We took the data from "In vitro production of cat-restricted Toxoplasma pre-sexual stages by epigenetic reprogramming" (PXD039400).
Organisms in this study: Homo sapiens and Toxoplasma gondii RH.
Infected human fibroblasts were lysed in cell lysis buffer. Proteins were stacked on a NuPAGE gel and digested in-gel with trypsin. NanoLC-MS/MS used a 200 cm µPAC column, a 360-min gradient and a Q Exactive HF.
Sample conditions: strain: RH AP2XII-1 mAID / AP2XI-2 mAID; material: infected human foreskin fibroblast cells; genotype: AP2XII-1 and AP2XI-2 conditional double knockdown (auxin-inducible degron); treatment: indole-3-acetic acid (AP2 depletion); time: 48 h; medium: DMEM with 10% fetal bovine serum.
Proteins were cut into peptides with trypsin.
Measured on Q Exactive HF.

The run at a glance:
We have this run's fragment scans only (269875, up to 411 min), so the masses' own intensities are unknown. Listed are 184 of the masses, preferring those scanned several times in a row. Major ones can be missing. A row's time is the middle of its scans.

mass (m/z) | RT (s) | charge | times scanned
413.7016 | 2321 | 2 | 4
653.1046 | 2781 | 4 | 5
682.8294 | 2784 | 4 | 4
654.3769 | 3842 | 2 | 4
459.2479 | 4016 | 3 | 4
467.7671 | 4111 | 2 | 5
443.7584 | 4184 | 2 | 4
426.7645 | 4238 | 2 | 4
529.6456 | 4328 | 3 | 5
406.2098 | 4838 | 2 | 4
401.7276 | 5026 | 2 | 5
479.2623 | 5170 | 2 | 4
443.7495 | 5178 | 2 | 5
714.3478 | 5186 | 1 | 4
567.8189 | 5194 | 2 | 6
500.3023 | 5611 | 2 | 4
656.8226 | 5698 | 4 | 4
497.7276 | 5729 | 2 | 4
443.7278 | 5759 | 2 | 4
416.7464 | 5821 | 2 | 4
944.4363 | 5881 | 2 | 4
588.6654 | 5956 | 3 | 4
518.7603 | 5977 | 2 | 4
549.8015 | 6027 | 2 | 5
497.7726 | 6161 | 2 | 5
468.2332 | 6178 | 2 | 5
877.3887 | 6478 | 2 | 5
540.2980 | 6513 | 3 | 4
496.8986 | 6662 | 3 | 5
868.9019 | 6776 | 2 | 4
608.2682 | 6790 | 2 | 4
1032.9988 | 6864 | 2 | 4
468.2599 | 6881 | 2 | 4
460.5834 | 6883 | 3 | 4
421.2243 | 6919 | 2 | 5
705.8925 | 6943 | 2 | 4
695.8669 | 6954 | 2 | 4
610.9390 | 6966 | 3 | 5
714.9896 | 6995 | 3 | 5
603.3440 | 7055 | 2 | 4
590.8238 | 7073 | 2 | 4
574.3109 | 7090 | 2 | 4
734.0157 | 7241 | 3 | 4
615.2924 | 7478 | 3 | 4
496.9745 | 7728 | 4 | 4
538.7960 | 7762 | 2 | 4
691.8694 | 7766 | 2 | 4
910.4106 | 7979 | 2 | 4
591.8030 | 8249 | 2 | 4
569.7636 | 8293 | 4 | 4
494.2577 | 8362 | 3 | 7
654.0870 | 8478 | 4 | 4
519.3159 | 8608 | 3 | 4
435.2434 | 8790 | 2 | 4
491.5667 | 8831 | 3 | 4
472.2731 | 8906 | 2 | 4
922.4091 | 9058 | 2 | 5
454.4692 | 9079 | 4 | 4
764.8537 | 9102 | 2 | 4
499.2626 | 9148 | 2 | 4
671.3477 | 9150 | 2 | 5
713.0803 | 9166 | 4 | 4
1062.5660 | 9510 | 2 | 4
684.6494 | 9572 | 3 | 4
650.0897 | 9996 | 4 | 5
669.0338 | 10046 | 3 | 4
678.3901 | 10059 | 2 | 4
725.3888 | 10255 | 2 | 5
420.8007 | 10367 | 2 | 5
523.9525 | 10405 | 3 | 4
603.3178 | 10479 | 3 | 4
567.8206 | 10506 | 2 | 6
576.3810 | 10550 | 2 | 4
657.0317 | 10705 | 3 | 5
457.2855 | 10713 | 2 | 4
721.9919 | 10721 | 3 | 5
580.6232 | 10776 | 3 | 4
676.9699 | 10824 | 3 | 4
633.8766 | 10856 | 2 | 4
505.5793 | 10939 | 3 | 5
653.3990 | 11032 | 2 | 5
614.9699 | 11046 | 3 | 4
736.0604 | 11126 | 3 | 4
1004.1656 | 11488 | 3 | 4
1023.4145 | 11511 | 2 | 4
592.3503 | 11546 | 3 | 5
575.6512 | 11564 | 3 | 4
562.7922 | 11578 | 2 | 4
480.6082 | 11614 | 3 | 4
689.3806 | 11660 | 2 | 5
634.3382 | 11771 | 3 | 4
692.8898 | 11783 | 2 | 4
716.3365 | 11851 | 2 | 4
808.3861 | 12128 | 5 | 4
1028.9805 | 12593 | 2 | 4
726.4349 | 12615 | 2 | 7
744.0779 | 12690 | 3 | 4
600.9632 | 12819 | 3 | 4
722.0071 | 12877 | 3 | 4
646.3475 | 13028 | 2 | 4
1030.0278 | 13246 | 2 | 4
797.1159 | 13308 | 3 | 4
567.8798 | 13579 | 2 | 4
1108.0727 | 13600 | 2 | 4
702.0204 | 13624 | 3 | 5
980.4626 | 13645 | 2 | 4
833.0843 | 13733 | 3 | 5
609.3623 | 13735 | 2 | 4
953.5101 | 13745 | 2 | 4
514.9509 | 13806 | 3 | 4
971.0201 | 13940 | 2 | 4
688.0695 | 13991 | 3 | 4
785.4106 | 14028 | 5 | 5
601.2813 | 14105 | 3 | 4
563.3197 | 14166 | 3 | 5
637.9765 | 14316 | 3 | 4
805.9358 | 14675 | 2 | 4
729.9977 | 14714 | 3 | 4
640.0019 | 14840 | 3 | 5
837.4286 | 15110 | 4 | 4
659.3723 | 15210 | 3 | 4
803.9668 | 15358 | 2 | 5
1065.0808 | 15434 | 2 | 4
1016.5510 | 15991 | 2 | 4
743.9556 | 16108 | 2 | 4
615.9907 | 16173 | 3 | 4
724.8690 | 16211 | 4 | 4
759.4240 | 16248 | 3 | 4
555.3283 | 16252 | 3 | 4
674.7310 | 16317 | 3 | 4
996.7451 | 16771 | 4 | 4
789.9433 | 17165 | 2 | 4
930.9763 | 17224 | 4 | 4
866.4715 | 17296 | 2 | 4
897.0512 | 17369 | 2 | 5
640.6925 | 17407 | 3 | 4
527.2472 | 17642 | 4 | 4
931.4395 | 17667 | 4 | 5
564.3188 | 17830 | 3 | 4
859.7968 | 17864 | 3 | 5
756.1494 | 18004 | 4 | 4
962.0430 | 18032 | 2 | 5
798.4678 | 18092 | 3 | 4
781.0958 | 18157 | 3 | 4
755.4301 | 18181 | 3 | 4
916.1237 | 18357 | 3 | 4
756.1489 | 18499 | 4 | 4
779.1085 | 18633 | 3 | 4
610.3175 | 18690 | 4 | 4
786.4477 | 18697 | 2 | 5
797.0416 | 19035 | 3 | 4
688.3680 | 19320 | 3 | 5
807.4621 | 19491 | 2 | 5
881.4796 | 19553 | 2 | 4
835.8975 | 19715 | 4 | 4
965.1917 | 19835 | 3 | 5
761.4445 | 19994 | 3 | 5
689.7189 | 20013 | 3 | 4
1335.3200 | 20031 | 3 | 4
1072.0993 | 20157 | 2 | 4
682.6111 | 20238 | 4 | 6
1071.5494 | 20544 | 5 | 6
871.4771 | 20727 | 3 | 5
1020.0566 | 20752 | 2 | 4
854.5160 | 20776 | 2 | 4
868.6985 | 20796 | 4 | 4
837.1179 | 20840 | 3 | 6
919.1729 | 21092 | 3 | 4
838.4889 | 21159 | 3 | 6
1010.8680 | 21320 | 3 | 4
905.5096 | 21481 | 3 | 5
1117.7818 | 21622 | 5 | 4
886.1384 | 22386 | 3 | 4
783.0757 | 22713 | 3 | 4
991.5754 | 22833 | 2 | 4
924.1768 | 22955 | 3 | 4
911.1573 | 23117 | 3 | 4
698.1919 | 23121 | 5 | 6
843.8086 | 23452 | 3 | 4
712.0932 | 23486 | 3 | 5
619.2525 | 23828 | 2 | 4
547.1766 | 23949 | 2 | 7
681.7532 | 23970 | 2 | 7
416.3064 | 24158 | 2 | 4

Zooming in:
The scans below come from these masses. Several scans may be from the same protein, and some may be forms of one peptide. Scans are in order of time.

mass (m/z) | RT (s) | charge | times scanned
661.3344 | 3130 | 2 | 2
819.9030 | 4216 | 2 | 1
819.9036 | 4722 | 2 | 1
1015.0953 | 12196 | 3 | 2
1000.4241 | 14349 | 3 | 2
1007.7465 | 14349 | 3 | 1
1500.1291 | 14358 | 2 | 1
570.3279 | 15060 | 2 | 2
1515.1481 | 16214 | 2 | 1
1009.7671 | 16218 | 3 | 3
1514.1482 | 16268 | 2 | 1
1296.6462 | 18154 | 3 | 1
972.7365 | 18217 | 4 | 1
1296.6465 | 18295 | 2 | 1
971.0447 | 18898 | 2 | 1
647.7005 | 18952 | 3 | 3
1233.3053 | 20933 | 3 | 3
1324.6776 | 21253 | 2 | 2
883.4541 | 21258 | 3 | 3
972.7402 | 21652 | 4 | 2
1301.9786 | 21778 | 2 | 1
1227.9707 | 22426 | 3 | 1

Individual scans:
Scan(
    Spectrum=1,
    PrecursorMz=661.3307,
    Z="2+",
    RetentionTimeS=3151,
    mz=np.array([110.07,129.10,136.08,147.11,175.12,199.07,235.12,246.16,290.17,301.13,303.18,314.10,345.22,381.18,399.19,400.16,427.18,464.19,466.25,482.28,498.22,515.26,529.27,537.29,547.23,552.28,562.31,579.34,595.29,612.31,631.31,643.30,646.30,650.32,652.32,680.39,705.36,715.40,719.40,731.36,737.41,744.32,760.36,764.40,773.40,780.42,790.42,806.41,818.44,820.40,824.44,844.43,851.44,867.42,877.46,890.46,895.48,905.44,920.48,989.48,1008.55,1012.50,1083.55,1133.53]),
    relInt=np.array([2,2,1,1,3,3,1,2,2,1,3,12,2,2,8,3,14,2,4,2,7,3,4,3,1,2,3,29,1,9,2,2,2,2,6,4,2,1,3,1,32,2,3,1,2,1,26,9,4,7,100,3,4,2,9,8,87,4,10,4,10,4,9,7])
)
Sequence: TN(-17.03)DLASGTPHVAR
Match confidence: 0.70
Source protein: Polymorphic pseudokinase ROP5 (ROP5, F2YGR7, Toxoplasma gondii), if the peptide is right
Fragment annotation: 175.12 y1, 246.16 y2, 345.22 y3, 482.28 y4, 579.34 y5, 680.39 y6, 737.41 y7, 824.44 y8, 895.48 y9, 1008.55 y10, 199.07 b2, 314.10 b3, 427.18 b4, 498.22 b5, 719.40 y7-18, 877.46 y9-18, 399.19 a4, 652.32 p-18(2+), 110.07 imm. H

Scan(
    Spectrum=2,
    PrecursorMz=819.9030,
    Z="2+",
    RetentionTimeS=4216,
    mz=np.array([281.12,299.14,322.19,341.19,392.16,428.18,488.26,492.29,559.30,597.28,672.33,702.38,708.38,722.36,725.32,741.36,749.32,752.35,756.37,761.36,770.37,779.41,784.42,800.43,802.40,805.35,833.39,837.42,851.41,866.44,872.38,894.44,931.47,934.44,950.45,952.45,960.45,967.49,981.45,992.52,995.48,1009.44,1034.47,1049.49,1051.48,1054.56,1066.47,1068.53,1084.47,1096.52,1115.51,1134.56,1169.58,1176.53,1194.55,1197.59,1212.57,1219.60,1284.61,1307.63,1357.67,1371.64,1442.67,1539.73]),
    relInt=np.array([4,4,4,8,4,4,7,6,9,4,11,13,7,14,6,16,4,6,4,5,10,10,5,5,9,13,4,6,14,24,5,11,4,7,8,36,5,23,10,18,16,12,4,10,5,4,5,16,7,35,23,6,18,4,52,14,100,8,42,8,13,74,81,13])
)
Sequence: VPASS(+27.99)TTTSASEGIFR
Match confidence: 0.80
Source protein: Polymorphic pseudokinase ROP5 (ROP5, F2YGR7, Toxoplasma gondii), if the peptide is right
Fragment annotation: 322.19 y2, 492.29 y4, 708.38 y6, 779.41 y7, 866.44 y8, 967.49 y9, 1068.53 y10, 1169.58 y11, 1284.61 y12, 1371.64 y13, 1442.67 y14, 1539.73 y15, 770.37 y15(2+), 950.45 y9-17, 761.36 y15-18(2+)

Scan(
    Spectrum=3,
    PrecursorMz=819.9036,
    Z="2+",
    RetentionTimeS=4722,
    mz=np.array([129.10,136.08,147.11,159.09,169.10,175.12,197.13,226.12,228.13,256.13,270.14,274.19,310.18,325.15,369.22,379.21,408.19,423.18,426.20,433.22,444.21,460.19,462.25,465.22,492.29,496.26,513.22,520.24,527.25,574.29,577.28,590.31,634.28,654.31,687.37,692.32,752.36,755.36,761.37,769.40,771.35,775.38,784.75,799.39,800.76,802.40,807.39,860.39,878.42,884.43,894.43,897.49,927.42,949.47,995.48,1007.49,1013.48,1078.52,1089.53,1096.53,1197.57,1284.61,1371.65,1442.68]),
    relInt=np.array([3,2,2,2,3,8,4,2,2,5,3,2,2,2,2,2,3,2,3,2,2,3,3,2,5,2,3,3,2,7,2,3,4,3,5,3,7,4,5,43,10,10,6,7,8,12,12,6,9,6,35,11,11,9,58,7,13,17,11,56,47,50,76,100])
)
Sequence: VPASSTTTSAS(+27.99)EGIFR
Match confidence: 0.80
Other contenders: VPASSTTTS(+27.99)ASEGIFR, probability 0.05
Source protein: Polymorphic pseudokinase ROP5 (ROP5, F2YGR7, Toxoplasma gondii)
Fragment annotation under the best match: 175.12 y1, 492.29 y4, 807.39 y7, 894.43 y8, 995.48 y9, 1096.53 y10, 1197.57 y11, 1284.61 y12, 1371.65 y13, 1442.68 y14, 197.13 b2, 1078.52 y10-18, 634.28 y12-17(2+), 761.37 y15-18(2+), 169.10 PA internal, 256.13 PAS internal, 444.21 PASST internal

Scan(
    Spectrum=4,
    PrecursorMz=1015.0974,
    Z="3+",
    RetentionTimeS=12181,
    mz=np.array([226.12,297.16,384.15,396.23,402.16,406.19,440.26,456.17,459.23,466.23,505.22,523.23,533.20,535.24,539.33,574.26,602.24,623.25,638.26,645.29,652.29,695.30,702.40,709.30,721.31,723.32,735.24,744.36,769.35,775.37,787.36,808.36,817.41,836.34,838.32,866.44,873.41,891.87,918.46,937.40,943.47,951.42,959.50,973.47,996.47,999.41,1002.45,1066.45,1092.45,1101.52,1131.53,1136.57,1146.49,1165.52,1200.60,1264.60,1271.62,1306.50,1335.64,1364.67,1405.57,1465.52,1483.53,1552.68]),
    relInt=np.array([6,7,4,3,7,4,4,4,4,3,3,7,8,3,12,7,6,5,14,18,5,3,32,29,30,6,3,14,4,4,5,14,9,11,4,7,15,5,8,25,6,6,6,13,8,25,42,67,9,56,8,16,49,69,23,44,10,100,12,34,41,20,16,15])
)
Sequence: GDTEAQSGTGDDSDFPQAVVEEVADM(+15.99)SGGR
Match confidence: 0.90
Source protein: Polymorphic pseudokinase ROP5 (ROP5, F2YGR7, Toxoplasma gondii)
Fragment annotation: 523.23 y5, 638.26 y6, 709.30 y7, 808.36 y8, 937.40 y9, 1066.45 y10, 1165.52 y11, 1264.60 y12, 1335.64 y13, 602.24 b6, 1483.53 b15, 459.23 y5-64, 505.22 y5-18, 645.29 y7-64, 744.36 y8-64, 873.41 y9-64, 1002.45 y10-64, 1101.52 y11-64, 574.26 y11-18(2+), 1200.60 y12-64, 1271.62 y13-64, 456.17 b5-18, 1465.52 b15-18, 297.16 PQA internal, 396.23 PQAV internal
Probable second peptide in the scan: ASDDSFVC(+57.02)FYDWEAC(+57.02)R, charge 2, m/z 1014.40; its peaks: 406.19 y3, 721.31 y5, 836.34 y6, 1306.50 y9, 1405.57 y10

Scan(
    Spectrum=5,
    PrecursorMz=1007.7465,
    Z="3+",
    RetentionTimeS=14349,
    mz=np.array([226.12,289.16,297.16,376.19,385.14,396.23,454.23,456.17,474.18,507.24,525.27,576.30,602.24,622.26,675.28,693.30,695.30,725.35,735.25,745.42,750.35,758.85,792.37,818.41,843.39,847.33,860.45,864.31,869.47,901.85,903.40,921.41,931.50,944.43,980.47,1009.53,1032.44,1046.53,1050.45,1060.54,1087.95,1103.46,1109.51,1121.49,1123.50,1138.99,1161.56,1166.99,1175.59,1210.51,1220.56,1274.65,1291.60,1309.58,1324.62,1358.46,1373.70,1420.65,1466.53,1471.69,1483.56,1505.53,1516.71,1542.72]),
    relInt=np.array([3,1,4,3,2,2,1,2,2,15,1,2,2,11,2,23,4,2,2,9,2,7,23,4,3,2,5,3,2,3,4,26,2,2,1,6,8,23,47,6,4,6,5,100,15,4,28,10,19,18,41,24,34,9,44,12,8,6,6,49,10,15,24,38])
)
Sequence: GDTEAQSGTGDDSDFPQAVAEEVADMSGGR and a sodium ion in place of a proton (+21.982 Da), position not fixed by the fragments
Match confidence: 0.90
Source protein: a variant or close relative of Polymorphic pseudokinase ROP5 (ROP5, F2YGR7, Toxoplasma gondii)
Fragment annotation: 289.16 y3, 376.19 y4, 507.24 y5, 622.26 y6, 693.30 y7, 792.37 y8, 921.41 y9, 1050.45 y10, 1121.49 y11, 1220.56 y12, 1291.60 y13, 1516.71 y15, 758.85 y15(2+), 1087.95 y21(2+), 1166.99 y23(2+), 1210.51 y24(2+), 474.18 b5, 602.24 b6, 1358.46 b14, 1505.53 b15, 675.28 y7-18, 903.40 y9-18, 1032.44 y10-18, 750.35 y15-17(2+), 385.14 b4-18, 456.17 b5-18, 226.12 PQ internal, 297.16 PQA internal, 396.23 PQAV internal

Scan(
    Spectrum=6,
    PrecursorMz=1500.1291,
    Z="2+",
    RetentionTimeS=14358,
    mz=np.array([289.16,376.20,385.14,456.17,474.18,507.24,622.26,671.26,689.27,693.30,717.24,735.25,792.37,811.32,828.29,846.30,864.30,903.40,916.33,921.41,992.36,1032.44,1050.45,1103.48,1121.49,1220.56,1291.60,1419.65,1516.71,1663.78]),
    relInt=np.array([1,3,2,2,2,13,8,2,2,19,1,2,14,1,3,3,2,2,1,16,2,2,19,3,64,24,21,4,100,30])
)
Compared with scan 5, this peptide measures about 21.97 Da lighter. Shared peaks include scan 5's y7, y8, y9, y10, y11, y12, y13 and y15.
Sequence: GDTEAQSGTGDDSDFPQAVAEEVADMSGGR
Match confidence: 0.99
Source protein: a variant or close relative of Polymorphic pseudokinase ROP5 (ROP5, F2YGR7, Toxoplasma gondii)
Fragment annotation: 289.16 y3, 376.20 y4, 507.24 y5, 622.26 y6, 693.30 y7, 792.37 y8, 921.41 y9, 1050.45 y10, 1121.49 y11, 1220.56 y12, 1291.60 y13, 1419.65 y14, 1516.71 y15, 1663.78 y16, 474.18 b5, 689.27 b7, 903.40 y9-18, 1032.44 y10-18, 1103.48 y11-18, 385.14 b4-18, 456.17 b5-18, 671.26 b7-18

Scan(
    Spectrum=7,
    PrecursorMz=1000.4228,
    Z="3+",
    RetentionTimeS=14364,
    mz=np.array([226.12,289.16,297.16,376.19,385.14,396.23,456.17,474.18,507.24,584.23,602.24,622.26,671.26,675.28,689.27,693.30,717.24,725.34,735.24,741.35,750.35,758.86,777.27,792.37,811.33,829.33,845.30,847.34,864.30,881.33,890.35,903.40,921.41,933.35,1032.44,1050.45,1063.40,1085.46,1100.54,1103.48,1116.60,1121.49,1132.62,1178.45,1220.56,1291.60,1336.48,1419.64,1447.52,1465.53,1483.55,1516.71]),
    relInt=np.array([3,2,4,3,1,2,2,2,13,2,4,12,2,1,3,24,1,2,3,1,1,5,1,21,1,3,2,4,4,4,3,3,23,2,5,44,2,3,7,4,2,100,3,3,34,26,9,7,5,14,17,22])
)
The same neutral mass as scan 6, at another charge and at about the same time. Shared peaks include that scan's y7, y8, y9, y10, y11, y12, y13 and y15.
Sequence: GDTEAQSGTGDDSDFPQAVAEEVADMSGGR
Match confidence: 0.99
Source protein: a variant or close relative of Polymorphic pseudokinase ROP5 (ROP5, F2YGR7, Toxoplasma gondii)
Fragment annotation: 289.16 y3, 376.19 y4, 507.24 y5, 622.26 y6, 693.30 y7, 792.37 y8, 921.41 y9, 1050.45 y10, 1121.49 y11, 1220.56 y12, 1291.60 y13, 1516.71 y15, 758.86 y15(2+), 474.18 b5, 602.24 b6, 689.27 b7, 1336.48 b14, 1483.55 b15, 675.28 y7-18, 903.40 y9-18, 1032.44 y10-18, 1103.48 y11-18, 750.35 y15-17(2+), 385.14 b4-18, 456.17 b5-18, 584.23 b6-18, 671.26 b7-18, 829.33 b9-18, 1465.53 b15-18, 226.12 PQ internal, 297.16 PQA internal, 396.23 PQAV internal

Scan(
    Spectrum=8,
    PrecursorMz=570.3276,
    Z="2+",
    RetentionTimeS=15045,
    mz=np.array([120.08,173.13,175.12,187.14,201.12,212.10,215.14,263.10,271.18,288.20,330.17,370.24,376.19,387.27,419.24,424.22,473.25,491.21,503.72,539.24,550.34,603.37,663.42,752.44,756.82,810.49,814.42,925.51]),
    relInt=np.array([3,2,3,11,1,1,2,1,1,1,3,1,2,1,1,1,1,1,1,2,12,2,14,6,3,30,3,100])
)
Sequence: TLDFLYVLR
Match confidence: 0.99
Source protein: a variant or close relative of Polymorphic pseudokinase ROP5 (ROP5, F2YGR7, Toxoplasma gondii)
Fragment annotation: 175.12 y1, 288.20 y2, 387.27 y3, 550.34 y4, 663.42 y5, 810.49 y6, 925.51 y7, 215.14 b2, 330.17 b3, 271.18 y2-17, 370.24 y3-17, 187.14 a2, 263.10 DF internal, 376.19 LDF internal, 424.22 FLY internal, 120.08 imm. F

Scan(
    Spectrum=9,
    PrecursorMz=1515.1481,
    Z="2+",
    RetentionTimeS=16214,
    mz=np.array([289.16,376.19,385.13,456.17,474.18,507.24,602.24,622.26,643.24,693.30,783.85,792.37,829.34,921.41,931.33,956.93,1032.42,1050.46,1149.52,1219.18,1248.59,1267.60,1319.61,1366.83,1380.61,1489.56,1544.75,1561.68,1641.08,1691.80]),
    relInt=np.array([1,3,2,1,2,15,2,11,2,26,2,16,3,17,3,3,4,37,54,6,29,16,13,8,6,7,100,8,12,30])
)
Sequence: GDTEAQSGTGDDSDFPQAVVEEVADMSGGR via the M+2 peak
Match confidence: 0.99
Source protein: Polymorphic pseudokinase ROP5 (ROP5, F2YGR7, Toxoplasma gondii)
Fragment annotation: 289.16 y3, 376.19 y4, 507.24 y5, 622.26 y6, 693.30 y7, 792.37 y8, 921.41 y9, 1050.46 y10, 1149.52 y11, 1248.59 y12, 1319.61 y13, 1544.75 y15, 1691.80 y16, 474.18 b5, 602.24 b6, 385.13 b4-18, 456.17 b5-18, 829.34 b9-18

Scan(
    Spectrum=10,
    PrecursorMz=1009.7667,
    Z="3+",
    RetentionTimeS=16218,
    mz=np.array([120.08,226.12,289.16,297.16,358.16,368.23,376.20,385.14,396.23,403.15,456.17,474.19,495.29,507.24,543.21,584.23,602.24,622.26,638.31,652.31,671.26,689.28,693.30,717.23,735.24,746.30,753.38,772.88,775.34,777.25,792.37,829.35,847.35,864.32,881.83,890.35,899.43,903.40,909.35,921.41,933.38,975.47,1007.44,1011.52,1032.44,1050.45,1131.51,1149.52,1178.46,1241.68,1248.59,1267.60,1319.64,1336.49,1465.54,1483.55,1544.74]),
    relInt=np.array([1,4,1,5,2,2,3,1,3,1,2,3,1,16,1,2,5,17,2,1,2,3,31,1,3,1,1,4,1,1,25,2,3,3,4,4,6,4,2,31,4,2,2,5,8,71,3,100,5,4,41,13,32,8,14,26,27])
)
Compared with scan 4, this peptide measures about 15.99 Da lighter. Shared peaks include that scan's b6 and b15. Shifted by that mass: that scan's y5 to 507.24, y6 to 622.26, y7 to 693.30, y8 to 792.37, y9 to 921.41.
Sequence: GDTEAQSGTGDDSDFPQAVVEEVADMSGGR
Match confidence: 0.99
Source protein: Polymorphic pseudokinase ROP5 (ROP5, F2YGR7, Toxoplasma gondii)
Fragment annotation: 289.16 y3, 376.20 y4, 507.24 y5, 622.26 y6, 693.30 y7, 792.37 y8, 921.41 y9, 1050.45 y10, 1149.52 y11, 1248.59 y12, 1319.64 y13, 1544.74 y15, 772.88 y15(2+), 403.15 b4, 474.19 b5, 602.24 b6, 689.28 b7, 746.30 b8, 847.35 b9, 1336.49 b14, 1483.55 b15, 775.34 y8-17, 903.40 y9-18, 1032.44 y10-18, 1131.51 y11-18, 385.14 b4-18, 456.17 b5-18, 584.23 b6-18, 671.26 b7-18, 1465.54 b15-18, 226.12 PQ internal, 297.16 PQA internal, 358.16 VEE internal, 396.23 PQAV internal, 495.29 PQAVV internal, 120.08 imm. F

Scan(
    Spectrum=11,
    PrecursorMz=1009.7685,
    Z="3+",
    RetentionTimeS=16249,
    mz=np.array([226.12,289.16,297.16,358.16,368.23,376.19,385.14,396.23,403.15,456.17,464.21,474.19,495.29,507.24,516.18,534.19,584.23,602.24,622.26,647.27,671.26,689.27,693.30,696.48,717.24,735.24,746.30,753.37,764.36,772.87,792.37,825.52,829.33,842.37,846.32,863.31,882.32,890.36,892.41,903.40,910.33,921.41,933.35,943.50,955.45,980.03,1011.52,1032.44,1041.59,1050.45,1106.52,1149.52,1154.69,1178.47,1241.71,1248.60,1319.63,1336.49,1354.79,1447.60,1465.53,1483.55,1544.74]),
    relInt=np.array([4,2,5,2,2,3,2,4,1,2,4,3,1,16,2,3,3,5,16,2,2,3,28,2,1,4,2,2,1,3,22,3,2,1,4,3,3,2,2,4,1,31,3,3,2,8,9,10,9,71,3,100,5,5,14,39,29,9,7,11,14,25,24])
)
Same precursor as scan 10. Shared peaks include that scan's y8, y9, y10, y11, y12, y13, y15 and y15(2+).
Sequence: GDTEAQSGTGDDSDFPQAVVEEVADMSGGR
Match confidence: 0.99
Source protein: Polymorphic pseudokinase ROP5 (ROP5, F2YGR7, Toxoplasma gondii)
Fragment annotation: 289.16 y3, 376.19 y4, 507.24 y5, 622.26 y6, 693.30 y7, 792.37 y8, 921.41 y9, 1050.45 y10, 1149.52 y11, 1248.60 y12, 1319.63 y13, 1544.74 y15, 772.87 y15(2+), 403.15 b4, 474.19 b5, 602.24 b6, 746.30 b8, 1336.49 b14, 1483.55 b15, 903.40 y9-18, 1032.44 y10-18, 764.36 y15-17(2+), 385.14 b4-18, 456.17 b5-18, 584.23 b6-18, 671.26 b7-18, 829.33 b9-18, 1465.53 b15-18, 226.12 PQ internal, 297.16 PQA internal, 358.16 VEE internal, 396.23 PQAV internal, 495.29 PQAVV internal

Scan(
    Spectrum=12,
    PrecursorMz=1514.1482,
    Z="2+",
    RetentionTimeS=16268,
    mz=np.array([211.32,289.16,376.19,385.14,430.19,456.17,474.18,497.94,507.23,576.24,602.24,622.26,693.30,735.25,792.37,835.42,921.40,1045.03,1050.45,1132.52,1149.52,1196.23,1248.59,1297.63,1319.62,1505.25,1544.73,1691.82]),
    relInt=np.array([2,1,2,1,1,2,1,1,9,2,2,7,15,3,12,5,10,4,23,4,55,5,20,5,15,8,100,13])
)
Same neutral mass as scan 11, in a different charge state and at about the same time. The peaks in common include scan 11's y7, y8, y9, y10, y11, y12, y13 and y15.
Sequence: GDTEAQSGTGDDSDFPQAVVEEVADMSGGR
Match confidence: 0.99
Source protein: Polymorphic pseudokinase ROP5 (ROP5, F2YGR7, Toxoplasma gondii)
Fragment annotation: 289.16 y3, 376.19 y4, 507.23 y5, 622.26 y6, 693.30 y7, 792.37 y8, 921.40 y9, 1050.45 y10, 1149.52 y11, 1248.59 y12, 1319.62 y13, 1544.73 y15, 1691.82 y16, 474.18 b5, 602.24 b6, 385.14 b4-18, 456.17 b5-18, 430.19 TEAQ internal

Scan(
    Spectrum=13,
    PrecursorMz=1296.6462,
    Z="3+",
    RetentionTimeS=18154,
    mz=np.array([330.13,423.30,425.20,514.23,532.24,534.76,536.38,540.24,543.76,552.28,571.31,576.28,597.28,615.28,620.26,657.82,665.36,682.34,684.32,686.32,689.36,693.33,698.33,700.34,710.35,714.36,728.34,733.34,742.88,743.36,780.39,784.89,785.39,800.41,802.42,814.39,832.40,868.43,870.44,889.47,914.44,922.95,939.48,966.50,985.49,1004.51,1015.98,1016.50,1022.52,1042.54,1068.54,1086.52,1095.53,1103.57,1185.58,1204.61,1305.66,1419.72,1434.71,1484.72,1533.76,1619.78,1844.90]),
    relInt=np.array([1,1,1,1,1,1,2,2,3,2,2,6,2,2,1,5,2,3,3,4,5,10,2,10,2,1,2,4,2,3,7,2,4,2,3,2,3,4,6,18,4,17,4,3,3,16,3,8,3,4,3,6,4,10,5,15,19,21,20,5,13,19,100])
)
Sequence: EEALKEPAAM(+15.99)VEAVTATVWPQNAETTVDSLLSQGER via the M+1 peak
Match confidence: 0.90
Source protein: Polymorphic pseudokinase ROP5 (ROP5, F2YGR7, Toxoplasma gondii)
Fragment annotation: 576.28 y5, 689.36 y6, 889.47 y8, 1004.51 y9, 1103.57 y10, 552.28 y10(2+), 1204.61 y11, 1305.66 y12, 1434.71 y13, 1619.78 y15, 1844.90 y17, 922.95 y17(2+), 1015.98 y18(2+), 330.13 b3, 571.31 b5, 700.34 b6, 868.43 b8, 939.48 b9, 1086.52 b10, 543.76 b10(2+), 1185.58 b11, 657.82 b12(2+), 693.33 b13(2+), 1484.72 b14, 742.88 b14(2+), 914.44 y17-17(2+), 425.20 b4-18, 682.34 b6-18, 780.39 b7-17, 1022.52 b10-64, 534.76 b10-18(2+), 684.32 b13-18(2+), 784.89 b15-17(2+), 870.44 b17-18(2+), 540.24 PQNAE internal, 615.28 PAAM(+15.99)VE internal

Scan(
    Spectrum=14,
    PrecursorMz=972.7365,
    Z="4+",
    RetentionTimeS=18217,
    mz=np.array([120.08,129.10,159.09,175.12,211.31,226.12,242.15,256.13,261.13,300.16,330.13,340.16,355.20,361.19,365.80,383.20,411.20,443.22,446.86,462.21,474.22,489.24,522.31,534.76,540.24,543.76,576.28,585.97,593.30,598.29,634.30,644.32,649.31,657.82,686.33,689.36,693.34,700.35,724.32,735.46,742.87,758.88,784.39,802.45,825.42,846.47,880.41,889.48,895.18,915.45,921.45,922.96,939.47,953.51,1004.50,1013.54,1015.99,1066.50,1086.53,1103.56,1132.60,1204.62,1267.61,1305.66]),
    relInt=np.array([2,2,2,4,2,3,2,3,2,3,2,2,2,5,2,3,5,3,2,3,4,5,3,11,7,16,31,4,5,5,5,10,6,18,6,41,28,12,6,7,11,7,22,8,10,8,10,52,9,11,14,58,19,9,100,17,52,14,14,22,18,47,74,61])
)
Sequence: EEALKEPAAM(+15.99)VEAVTATVWPQNAETTVDSLLSQGER via the M+1 peak
Match confidence: 0.90
Source protein: Polymorphic pseudokinase ROP5 (ROP5, F2YGR7, Toxoplasma gondii)
Fragment annotation: 175.12 y1, 361.19 y3, 489.24 y4, 576.28 y5, 689.36 y6, 802.45 y7, 889.48 y8, 1004.50 y9, 1103.56 y10, 1204.62 y11, 1305.66 y12, 922.96 y17(2+), 1015.99 y18(2+), 330.13 b3, 700.35 b6, 939.47 b9, 1086.53 b10, 543.76 b10(2+), 593.30 b11(2+), 657.82 b12(2+), 693.34 b13(2+), 742.87 b14(2+), 921.45 b9-18, 534.76 b10-18(2+), 649.31 b12-17(2+), 784.39 b15-18(2+), 226.12 PQ internal, 300.16 VEA internal, 355.20 KEP internal, 411.20 PQNA internal, 540.24 PQNAE internal, 159.09 imm. W

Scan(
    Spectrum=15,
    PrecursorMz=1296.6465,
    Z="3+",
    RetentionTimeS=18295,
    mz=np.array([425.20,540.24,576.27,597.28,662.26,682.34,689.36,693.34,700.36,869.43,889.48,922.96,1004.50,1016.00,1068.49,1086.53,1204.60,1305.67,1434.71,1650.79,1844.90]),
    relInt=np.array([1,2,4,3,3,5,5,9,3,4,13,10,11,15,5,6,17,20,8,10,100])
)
Sequence: EEALKEPAAM(+15.99)VEAVTATVWPQNAETTVDSLLSQGER via the M+1 peak
Match confidence: 0.90
Source protein: Polymorphic pseudokinase ROP5 (ROP5, F2YGR7, Toxoplasma gondii)
Fragment annotation: 576.27 y5, 689.36 y6, 889.48 y8, 1004.50 y9, 1305.67 y12, 1434.71 y13, 1844.90 y17, 922.96 y17(2+), 1016.00 y18(2+), 700.36 b6, 1086.53 b10, 693.34 b13(2+), 425.20 b4-18, 682.34 b6-18, 1068.49 b10-18, 540.24 PQNAE internal

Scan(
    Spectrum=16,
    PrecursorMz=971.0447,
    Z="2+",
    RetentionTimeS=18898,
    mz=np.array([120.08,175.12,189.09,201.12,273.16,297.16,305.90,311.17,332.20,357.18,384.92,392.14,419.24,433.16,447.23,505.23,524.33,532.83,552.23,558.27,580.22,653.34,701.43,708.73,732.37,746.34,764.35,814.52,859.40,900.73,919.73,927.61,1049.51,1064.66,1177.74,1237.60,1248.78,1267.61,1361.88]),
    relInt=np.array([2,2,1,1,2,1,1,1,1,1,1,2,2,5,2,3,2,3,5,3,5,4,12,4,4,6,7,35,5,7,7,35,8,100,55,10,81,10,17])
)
Sequence: STEDFLALHILTAQLIR
Match confidence: 0.99
Source protein: a variant or close relative of Polymorphic pseudokinase ROP5 (ROP5, F2YGR7, Toxoplasma gondii)
Fragment annotation: 175.12 y1, 701.43 y6, 814.52 y7, 1064.66 y9, 532.83 y9(2+), 1177.74 y10, 1248.78 y11, 1361.88 y12, 189.09 b2, 433.16 b4, 580.22 b5, 764.35 b7, 746.34 b7-18, 552.23 a5, 332.20 FLA internal, 392.14 EDF internal, 505.23 EDFL internal, 120.08 imm. F

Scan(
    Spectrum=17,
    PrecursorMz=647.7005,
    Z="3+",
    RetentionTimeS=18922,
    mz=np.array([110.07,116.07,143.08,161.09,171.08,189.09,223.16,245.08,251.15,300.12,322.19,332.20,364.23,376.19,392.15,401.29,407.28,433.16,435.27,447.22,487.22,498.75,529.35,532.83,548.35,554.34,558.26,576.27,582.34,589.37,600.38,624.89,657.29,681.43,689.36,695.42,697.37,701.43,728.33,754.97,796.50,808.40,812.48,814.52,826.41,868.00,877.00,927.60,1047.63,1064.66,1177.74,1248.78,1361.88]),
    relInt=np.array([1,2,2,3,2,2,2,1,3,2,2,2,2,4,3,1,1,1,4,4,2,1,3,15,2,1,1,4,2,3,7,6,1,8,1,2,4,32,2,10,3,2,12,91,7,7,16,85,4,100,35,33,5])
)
Same neutral mass as scan 16, at another charge and at about the same time. Shared peaks include scan 16's b2, b4, y6, y7, y9, y9(2+), y10 and y11.
Sequence: STEDFLALHILTAQLIR
Match confidence: 0.99
Source protein: a variant or close relative of Polymorphic pseudokinase ROP5 (ROP5, F2YGR7, Toxoplasma gondii)
Fragment annotation: 401.29 y3, 529.35 y4, 600.38 y5, 701.43 y6, 814.52 y7, 927.60 y8, 1064.66 y9, 532.83 y9(2+), 1177.74 y10, 589.37 y10(2+), 1248.78 y11, 624.89 y11(2+), 681.43 y12(2+), 754.97 y13(2+), 812.48 y14(2+), 877.00 y15(2+), 189.09 b2, 433.16 b4, 1047.63 y9-17, 868.00 y15-18(2+), 171.08 b2-18, 300.12 b3-18, 498.75 b9-18(2+), 161.09 a2, 223.16 LH-28 internal, 245.08 ED internal, 251.15 LH internal, 322.19 ALH internal, 332.20 FLA internal, 364.23 LHI internal, 376.19 DFL internal, 392.15 EDF internal, 435.27 LALH internal, 447.22 DFLA internal, 110.07 imm. H

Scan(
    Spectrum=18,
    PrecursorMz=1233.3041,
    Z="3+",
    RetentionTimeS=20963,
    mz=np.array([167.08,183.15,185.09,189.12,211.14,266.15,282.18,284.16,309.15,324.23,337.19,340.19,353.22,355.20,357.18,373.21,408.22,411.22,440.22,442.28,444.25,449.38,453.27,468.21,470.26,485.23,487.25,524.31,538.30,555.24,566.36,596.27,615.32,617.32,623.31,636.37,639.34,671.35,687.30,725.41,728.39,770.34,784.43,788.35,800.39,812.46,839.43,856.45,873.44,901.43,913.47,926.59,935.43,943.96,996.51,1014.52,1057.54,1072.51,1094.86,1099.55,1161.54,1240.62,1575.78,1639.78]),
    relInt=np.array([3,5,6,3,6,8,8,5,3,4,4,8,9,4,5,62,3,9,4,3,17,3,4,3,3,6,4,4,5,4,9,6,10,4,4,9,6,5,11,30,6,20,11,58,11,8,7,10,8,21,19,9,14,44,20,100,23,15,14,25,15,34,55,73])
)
Sequence: LLPLEAM(+15.99)ETPEFLQLQNEISSSLSTGQPIAAPSVA
Match confidence: 0.90
Source protein: a variant or close relative of Polymorphic pseudokinase ROP5 (ROP5, F2YGR7, Toxoplasma gondii)
Fragment annotation: 189.12 y2, 373.21 y4, 444.25 y5, 324.23 b3, 566.36 b5, 784.43 b7, 913.47 b8, 1014.52 b9, 1240.62 b11, 355.20 y4-18, 996.51 b9-18, 266.15 PSV-18 internal, 282.18 PIA internal, 284.16 PSV internal, 340.19 PLE internal, 353.22 PIAA internal, 357.18 NEI internal, 411.22 PLEA internal, 453.27 LPLE internal, 485.23 LQNE internal, 487.25 PEFL internal, 687.30 PLEAM(+15.99)E internal

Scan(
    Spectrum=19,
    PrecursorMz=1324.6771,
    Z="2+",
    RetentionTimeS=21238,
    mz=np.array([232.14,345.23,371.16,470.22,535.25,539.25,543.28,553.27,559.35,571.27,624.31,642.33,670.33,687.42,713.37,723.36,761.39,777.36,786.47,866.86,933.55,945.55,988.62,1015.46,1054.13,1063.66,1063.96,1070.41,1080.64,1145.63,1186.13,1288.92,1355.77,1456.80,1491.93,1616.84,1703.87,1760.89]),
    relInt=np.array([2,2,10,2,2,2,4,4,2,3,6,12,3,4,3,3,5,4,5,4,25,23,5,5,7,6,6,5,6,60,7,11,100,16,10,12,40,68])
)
Sequence: VPGTDSLAFGSC(+57.02)TPLPDFVQTLIGR
Match confidence: 0.99
Source protein: a variant or close relative of Polymorphic pseudokinase ROP5 (ROP5, F2YGR7, Toxoplasma gondii)
Fragment annotation: 232.14 y2, 345.23 y3, 559.35 y5, 687.42 y6, 786.47 y7, 933.55 y8, 1145.63 y10, 1355.77 y12, 1456.80 y13, 1616.84 y14, 1703.87 y15, 1760.89 y16, 470.22 b5, 670.33 b7, 539.25 b6-18, 723.36 b8-18, 371.16 PGTD internal, 571.27 PGTDSL internal

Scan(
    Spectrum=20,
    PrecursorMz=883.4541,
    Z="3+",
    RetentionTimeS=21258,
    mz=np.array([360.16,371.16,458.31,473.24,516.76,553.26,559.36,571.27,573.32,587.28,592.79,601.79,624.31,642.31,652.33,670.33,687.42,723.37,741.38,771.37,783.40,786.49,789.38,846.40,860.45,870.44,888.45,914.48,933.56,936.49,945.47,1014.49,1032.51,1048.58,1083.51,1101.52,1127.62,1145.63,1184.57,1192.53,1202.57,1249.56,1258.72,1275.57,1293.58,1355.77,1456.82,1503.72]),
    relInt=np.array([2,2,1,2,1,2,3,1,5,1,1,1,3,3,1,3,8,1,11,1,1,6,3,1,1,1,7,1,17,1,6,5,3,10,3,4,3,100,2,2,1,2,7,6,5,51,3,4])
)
The same neutral mass as scan 19, in a different charge state and at about the same time. The peaks in common include that scan's y5, y6, y7, y8, y10, y12 and y13.
Sequence: VPGTDSLAFGSC(+57.02)TPLPDFVQTLIGR
Match confidence: 0.98
Source protein: a variant or close relative of Polymorphic pseudokinase ROP5 (ROP5, F2YGR7, Toxoplasma gondii)
Fragment annotation: 458.31 y4, 559.36 y5, 687.42 y6, 786.49 y7, 933.56 y8, 1048.58 y9, 1145.63 y10, 573.32 y10(2+), 1258.72 y11, 1355.77 y12, 1456.82 y13, 741.38 b8, 888.45 b9, 945.47 b10, 1032.51 b11, 1192.53 b12, 1293.58 b13, 1503.72 b15, 1127.62 y10-18, 652.33 b7-18, 723.37 b8-18, 870.44 b9-18, 1014.49 b11-18, 1275.57 b13-18, 860.45 a9, 360.16 PDF internal, 371.16 PGTD internal, 473.24 LPDF internal, 571.27 PGTDSL internal, 587.28 PDFVQ internal

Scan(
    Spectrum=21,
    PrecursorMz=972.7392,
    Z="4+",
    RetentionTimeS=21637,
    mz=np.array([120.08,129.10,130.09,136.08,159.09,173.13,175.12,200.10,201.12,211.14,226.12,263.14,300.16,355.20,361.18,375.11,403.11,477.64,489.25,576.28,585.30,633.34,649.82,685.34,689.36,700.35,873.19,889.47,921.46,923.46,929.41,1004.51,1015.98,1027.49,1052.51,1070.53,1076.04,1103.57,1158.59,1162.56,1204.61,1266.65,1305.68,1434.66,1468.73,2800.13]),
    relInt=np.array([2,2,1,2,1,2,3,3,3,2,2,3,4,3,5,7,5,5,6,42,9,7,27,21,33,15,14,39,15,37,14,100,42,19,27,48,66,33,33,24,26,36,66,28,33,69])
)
Sequence: EEALKEPAAMVAAVTATVWQQNDETTVDSLLSQGER
Match confidence: 0.90
Source protein: a variant or close relative of Polymorphic pseudokinase ROP5 (ROP5, F2YGR7, Toxoplasma gondii)
Fragment annotation: 175.12 y1, 361.18 y3, 576.28 y5, 689.36 y6, 889.47 y8, 1004.51 y9, 1103.57 y10, 1204.61 y11, 1305.68 y12, 700.35 b6, 1070.53 b10, 585.30 b11(2+), 921.46 b9-18, 1052.51 b10-18, 173.13 VT-28 internal, 201.12 VT internal, 355.20 KEP internal, 159.09 imm. W

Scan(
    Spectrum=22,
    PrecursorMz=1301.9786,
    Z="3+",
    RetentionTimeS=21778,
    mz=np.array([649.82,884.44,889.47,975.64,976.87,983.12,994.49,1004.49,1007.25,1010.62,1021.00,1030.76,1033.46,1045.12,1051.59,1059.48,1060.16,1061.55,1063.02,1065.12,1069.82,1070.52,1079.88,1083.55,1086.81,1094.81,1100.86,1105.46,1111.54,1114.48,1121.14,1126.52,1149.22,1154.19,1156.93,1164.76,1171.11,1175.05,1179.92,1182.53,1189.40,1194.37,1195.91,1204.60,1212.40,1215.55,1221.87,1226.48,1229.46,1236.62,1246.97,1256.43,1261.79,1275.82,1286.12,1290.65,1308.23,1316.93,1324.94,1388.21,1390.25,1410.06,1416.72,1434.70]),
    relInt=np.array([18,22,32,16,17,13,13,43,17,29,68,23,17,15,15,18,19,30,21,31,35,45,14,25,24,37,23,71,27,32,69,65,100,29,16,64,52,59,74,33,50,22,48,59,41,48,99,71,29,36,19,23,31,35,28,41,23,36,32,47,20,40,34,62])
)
Sequence: EEALKEPAAM(+15.99)VAAVTATVWQQNDETTVDSLLSQGER
Match confidence: 0.45
Other contenders: AGVKVDVADETTFVNLQEAVAYVDETVSC(+57.02)TVRDFR, probability 0.10
Source protein: a variant or close relative of Polymorphic pseudokinase ROP5 (ROP5, F2YGR7, Toxoplasma gondii), if the peptide is right
Fragment annotation under the best match: 889.47 y8, 1004.49 y9, 1204.60 y11, 1434.70 y13, 1416.72 y13-18

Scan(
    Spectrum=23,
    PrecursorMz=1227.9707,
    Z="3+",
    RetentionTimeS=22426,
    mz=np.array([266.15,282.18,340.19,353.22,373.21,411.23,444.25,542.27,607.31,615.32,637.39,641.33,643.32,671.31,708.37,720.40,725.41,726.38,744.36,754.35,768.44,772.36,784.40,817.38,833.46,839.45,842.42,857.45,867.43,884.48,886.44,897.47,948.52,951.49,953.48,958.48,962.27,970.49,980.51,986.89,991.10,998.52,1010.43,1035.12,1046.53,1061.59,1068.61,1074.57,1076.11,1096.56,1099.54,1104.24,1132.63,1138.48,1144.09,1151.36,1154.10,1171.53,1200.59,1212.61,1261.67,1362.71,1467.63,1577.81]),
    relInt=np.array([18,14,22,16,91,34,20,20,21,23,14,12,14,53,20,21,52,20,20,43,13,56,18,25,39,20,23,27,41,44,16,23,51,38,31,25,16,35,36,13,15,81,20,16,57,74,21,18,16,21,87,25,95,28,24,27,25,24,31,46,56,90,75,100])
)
Relative to scan 18, this peptide measures about 16.00 Da lighter. Recurring here: that scan's y4 and y5. Shifted by that mass: that scan's b7 to 768.44, b8 to 897.47, b9 to 998.52.
Sequence: LLPLEAMETPEFLQLQNEISSSLSTGQPIAAPSVA
Match confidence: 0.60
Source protein: a variant or close relative of Polymorphic pseudokinase ROP5 (ROP5, F2YGR7, Toxoplasma gondii), if the peptide is right
Fragment annotation: 373.21 y4, 444.25 y5, 725.41 y8, 637.39 b6, 768.44 b7, 897.47 b8, 998.52 b9, 980.51 b9-18

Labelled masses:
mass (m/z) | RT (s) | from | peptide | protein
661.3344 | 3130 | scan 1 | TN(-17.03)DLASGTPHVAR (uncertain) | ROP5, if the peptide is right
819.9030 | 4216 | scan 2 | VPASS(+27.99)TTTSASEGIFR (uncertain) | ROP5, if the peptide is right
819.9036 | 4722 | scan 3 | VPASSTTTSAS(+27.99)EGIFR (site uncertain) | ROP5
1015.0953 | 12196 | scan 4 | GDTEAQSGTGDDSDFPQAVVEEVADM(+15.99)SGGR | ROP5
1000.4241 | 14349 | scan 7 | GDTEAQSGTGDDSDFPQAVAEEVADMSGGR | a variant or close relative of ROP5
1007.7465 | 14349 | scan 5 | GDTEAQSGTGDDSDFPQAVAEEVADMSGGR plus a sodium ion in place of a proton (+21.982 Da), site not determined | a variant or close relative of ROP5
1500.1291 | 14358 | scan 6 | GDTEAQSGTGDDSDFPQAVAEEVADMSGGR | a variant or close relative of ROP5
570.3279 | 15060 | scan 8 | TLDFLYVLR | a variant or close relative of ROP5
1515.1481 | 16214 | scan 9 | GDTEAQSGTGDDSDFPQAVVEEVADMSGGR via the M+2 peak | ROP5
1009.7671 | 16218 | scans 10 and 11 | GDTEAQSGTGDDSDFPQAVVEEVADMSGGR | ROP5
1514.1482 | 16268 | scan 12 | GDTEAQSGTGDDSDFPQAVVEEVADMSGGR | ROP5
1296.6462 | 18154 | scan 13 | EEALKEPAAM(+15.99)VEAVTATVWPQNAETTVDSLLSQGER via the M+1 peak | ROP5
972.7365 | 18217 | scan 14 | EEALKEPAAM(+15.99)VEAVTATVWPQNAETTVDSLLSQGER via the M+1 peak | ROP5
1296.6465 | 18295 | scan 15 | EEALKEPAAM(+15.99)VEAVTATVWPQNAETTVDSLLSQGER via the M+1 peak | ROP5
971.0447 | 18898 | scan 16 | STEDFLALHILTAQLIR | a variant or close relative of ROP5
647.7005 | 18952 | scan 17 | STEDFLALHILTAQLIR | a variant or close relative of ROP5
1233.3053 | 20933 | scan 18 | LLPLEAM(+15.99)ETPEFLQLQNEISSSLSTGQPIAAPSVA | a variant or close relative of ROP5
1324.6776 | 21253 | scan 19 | VPGTDSLAFGSC(+57.02)TPLPDFVQTLIGR | a variant or close relative of ROP5
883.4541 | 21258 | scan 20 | VPGTDSLAFGSC(+57.02)TPLPDFVQTLIGR | a variant or close relative of ROP5
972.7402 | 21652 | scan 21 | EEALKEPAAMVAAVTATVWQQNDETTVDSLLSQGER | a variant or close relative of ROP5
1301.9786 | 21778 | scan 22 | EEALKEPAAM(+15.99)VAAVTATVWQQNDETTVDSLLSQGER (only a guess) | a variant or close relative of ROP5, if the peptide is right
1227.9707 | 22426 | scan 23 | LLPLEAMETPEFLQLQNEISSSLSTGQPIAAPSVA (uncertain) | a variant or close relative of ROP5, if the peptide is right

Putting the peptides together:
- Scans 3, 4, 5, 6, 7, 8, 9, 10, 11, 12, 13, 14, 15, 16, 17, 18, 19, 20 and 21: 9 peptides of Polymorphic pseudokinase ROP5 (ROP5, F2YGR7, Toxoplasma gondii) or of its close relatives. Scans 1, 2, 22 and 23 may belong here too.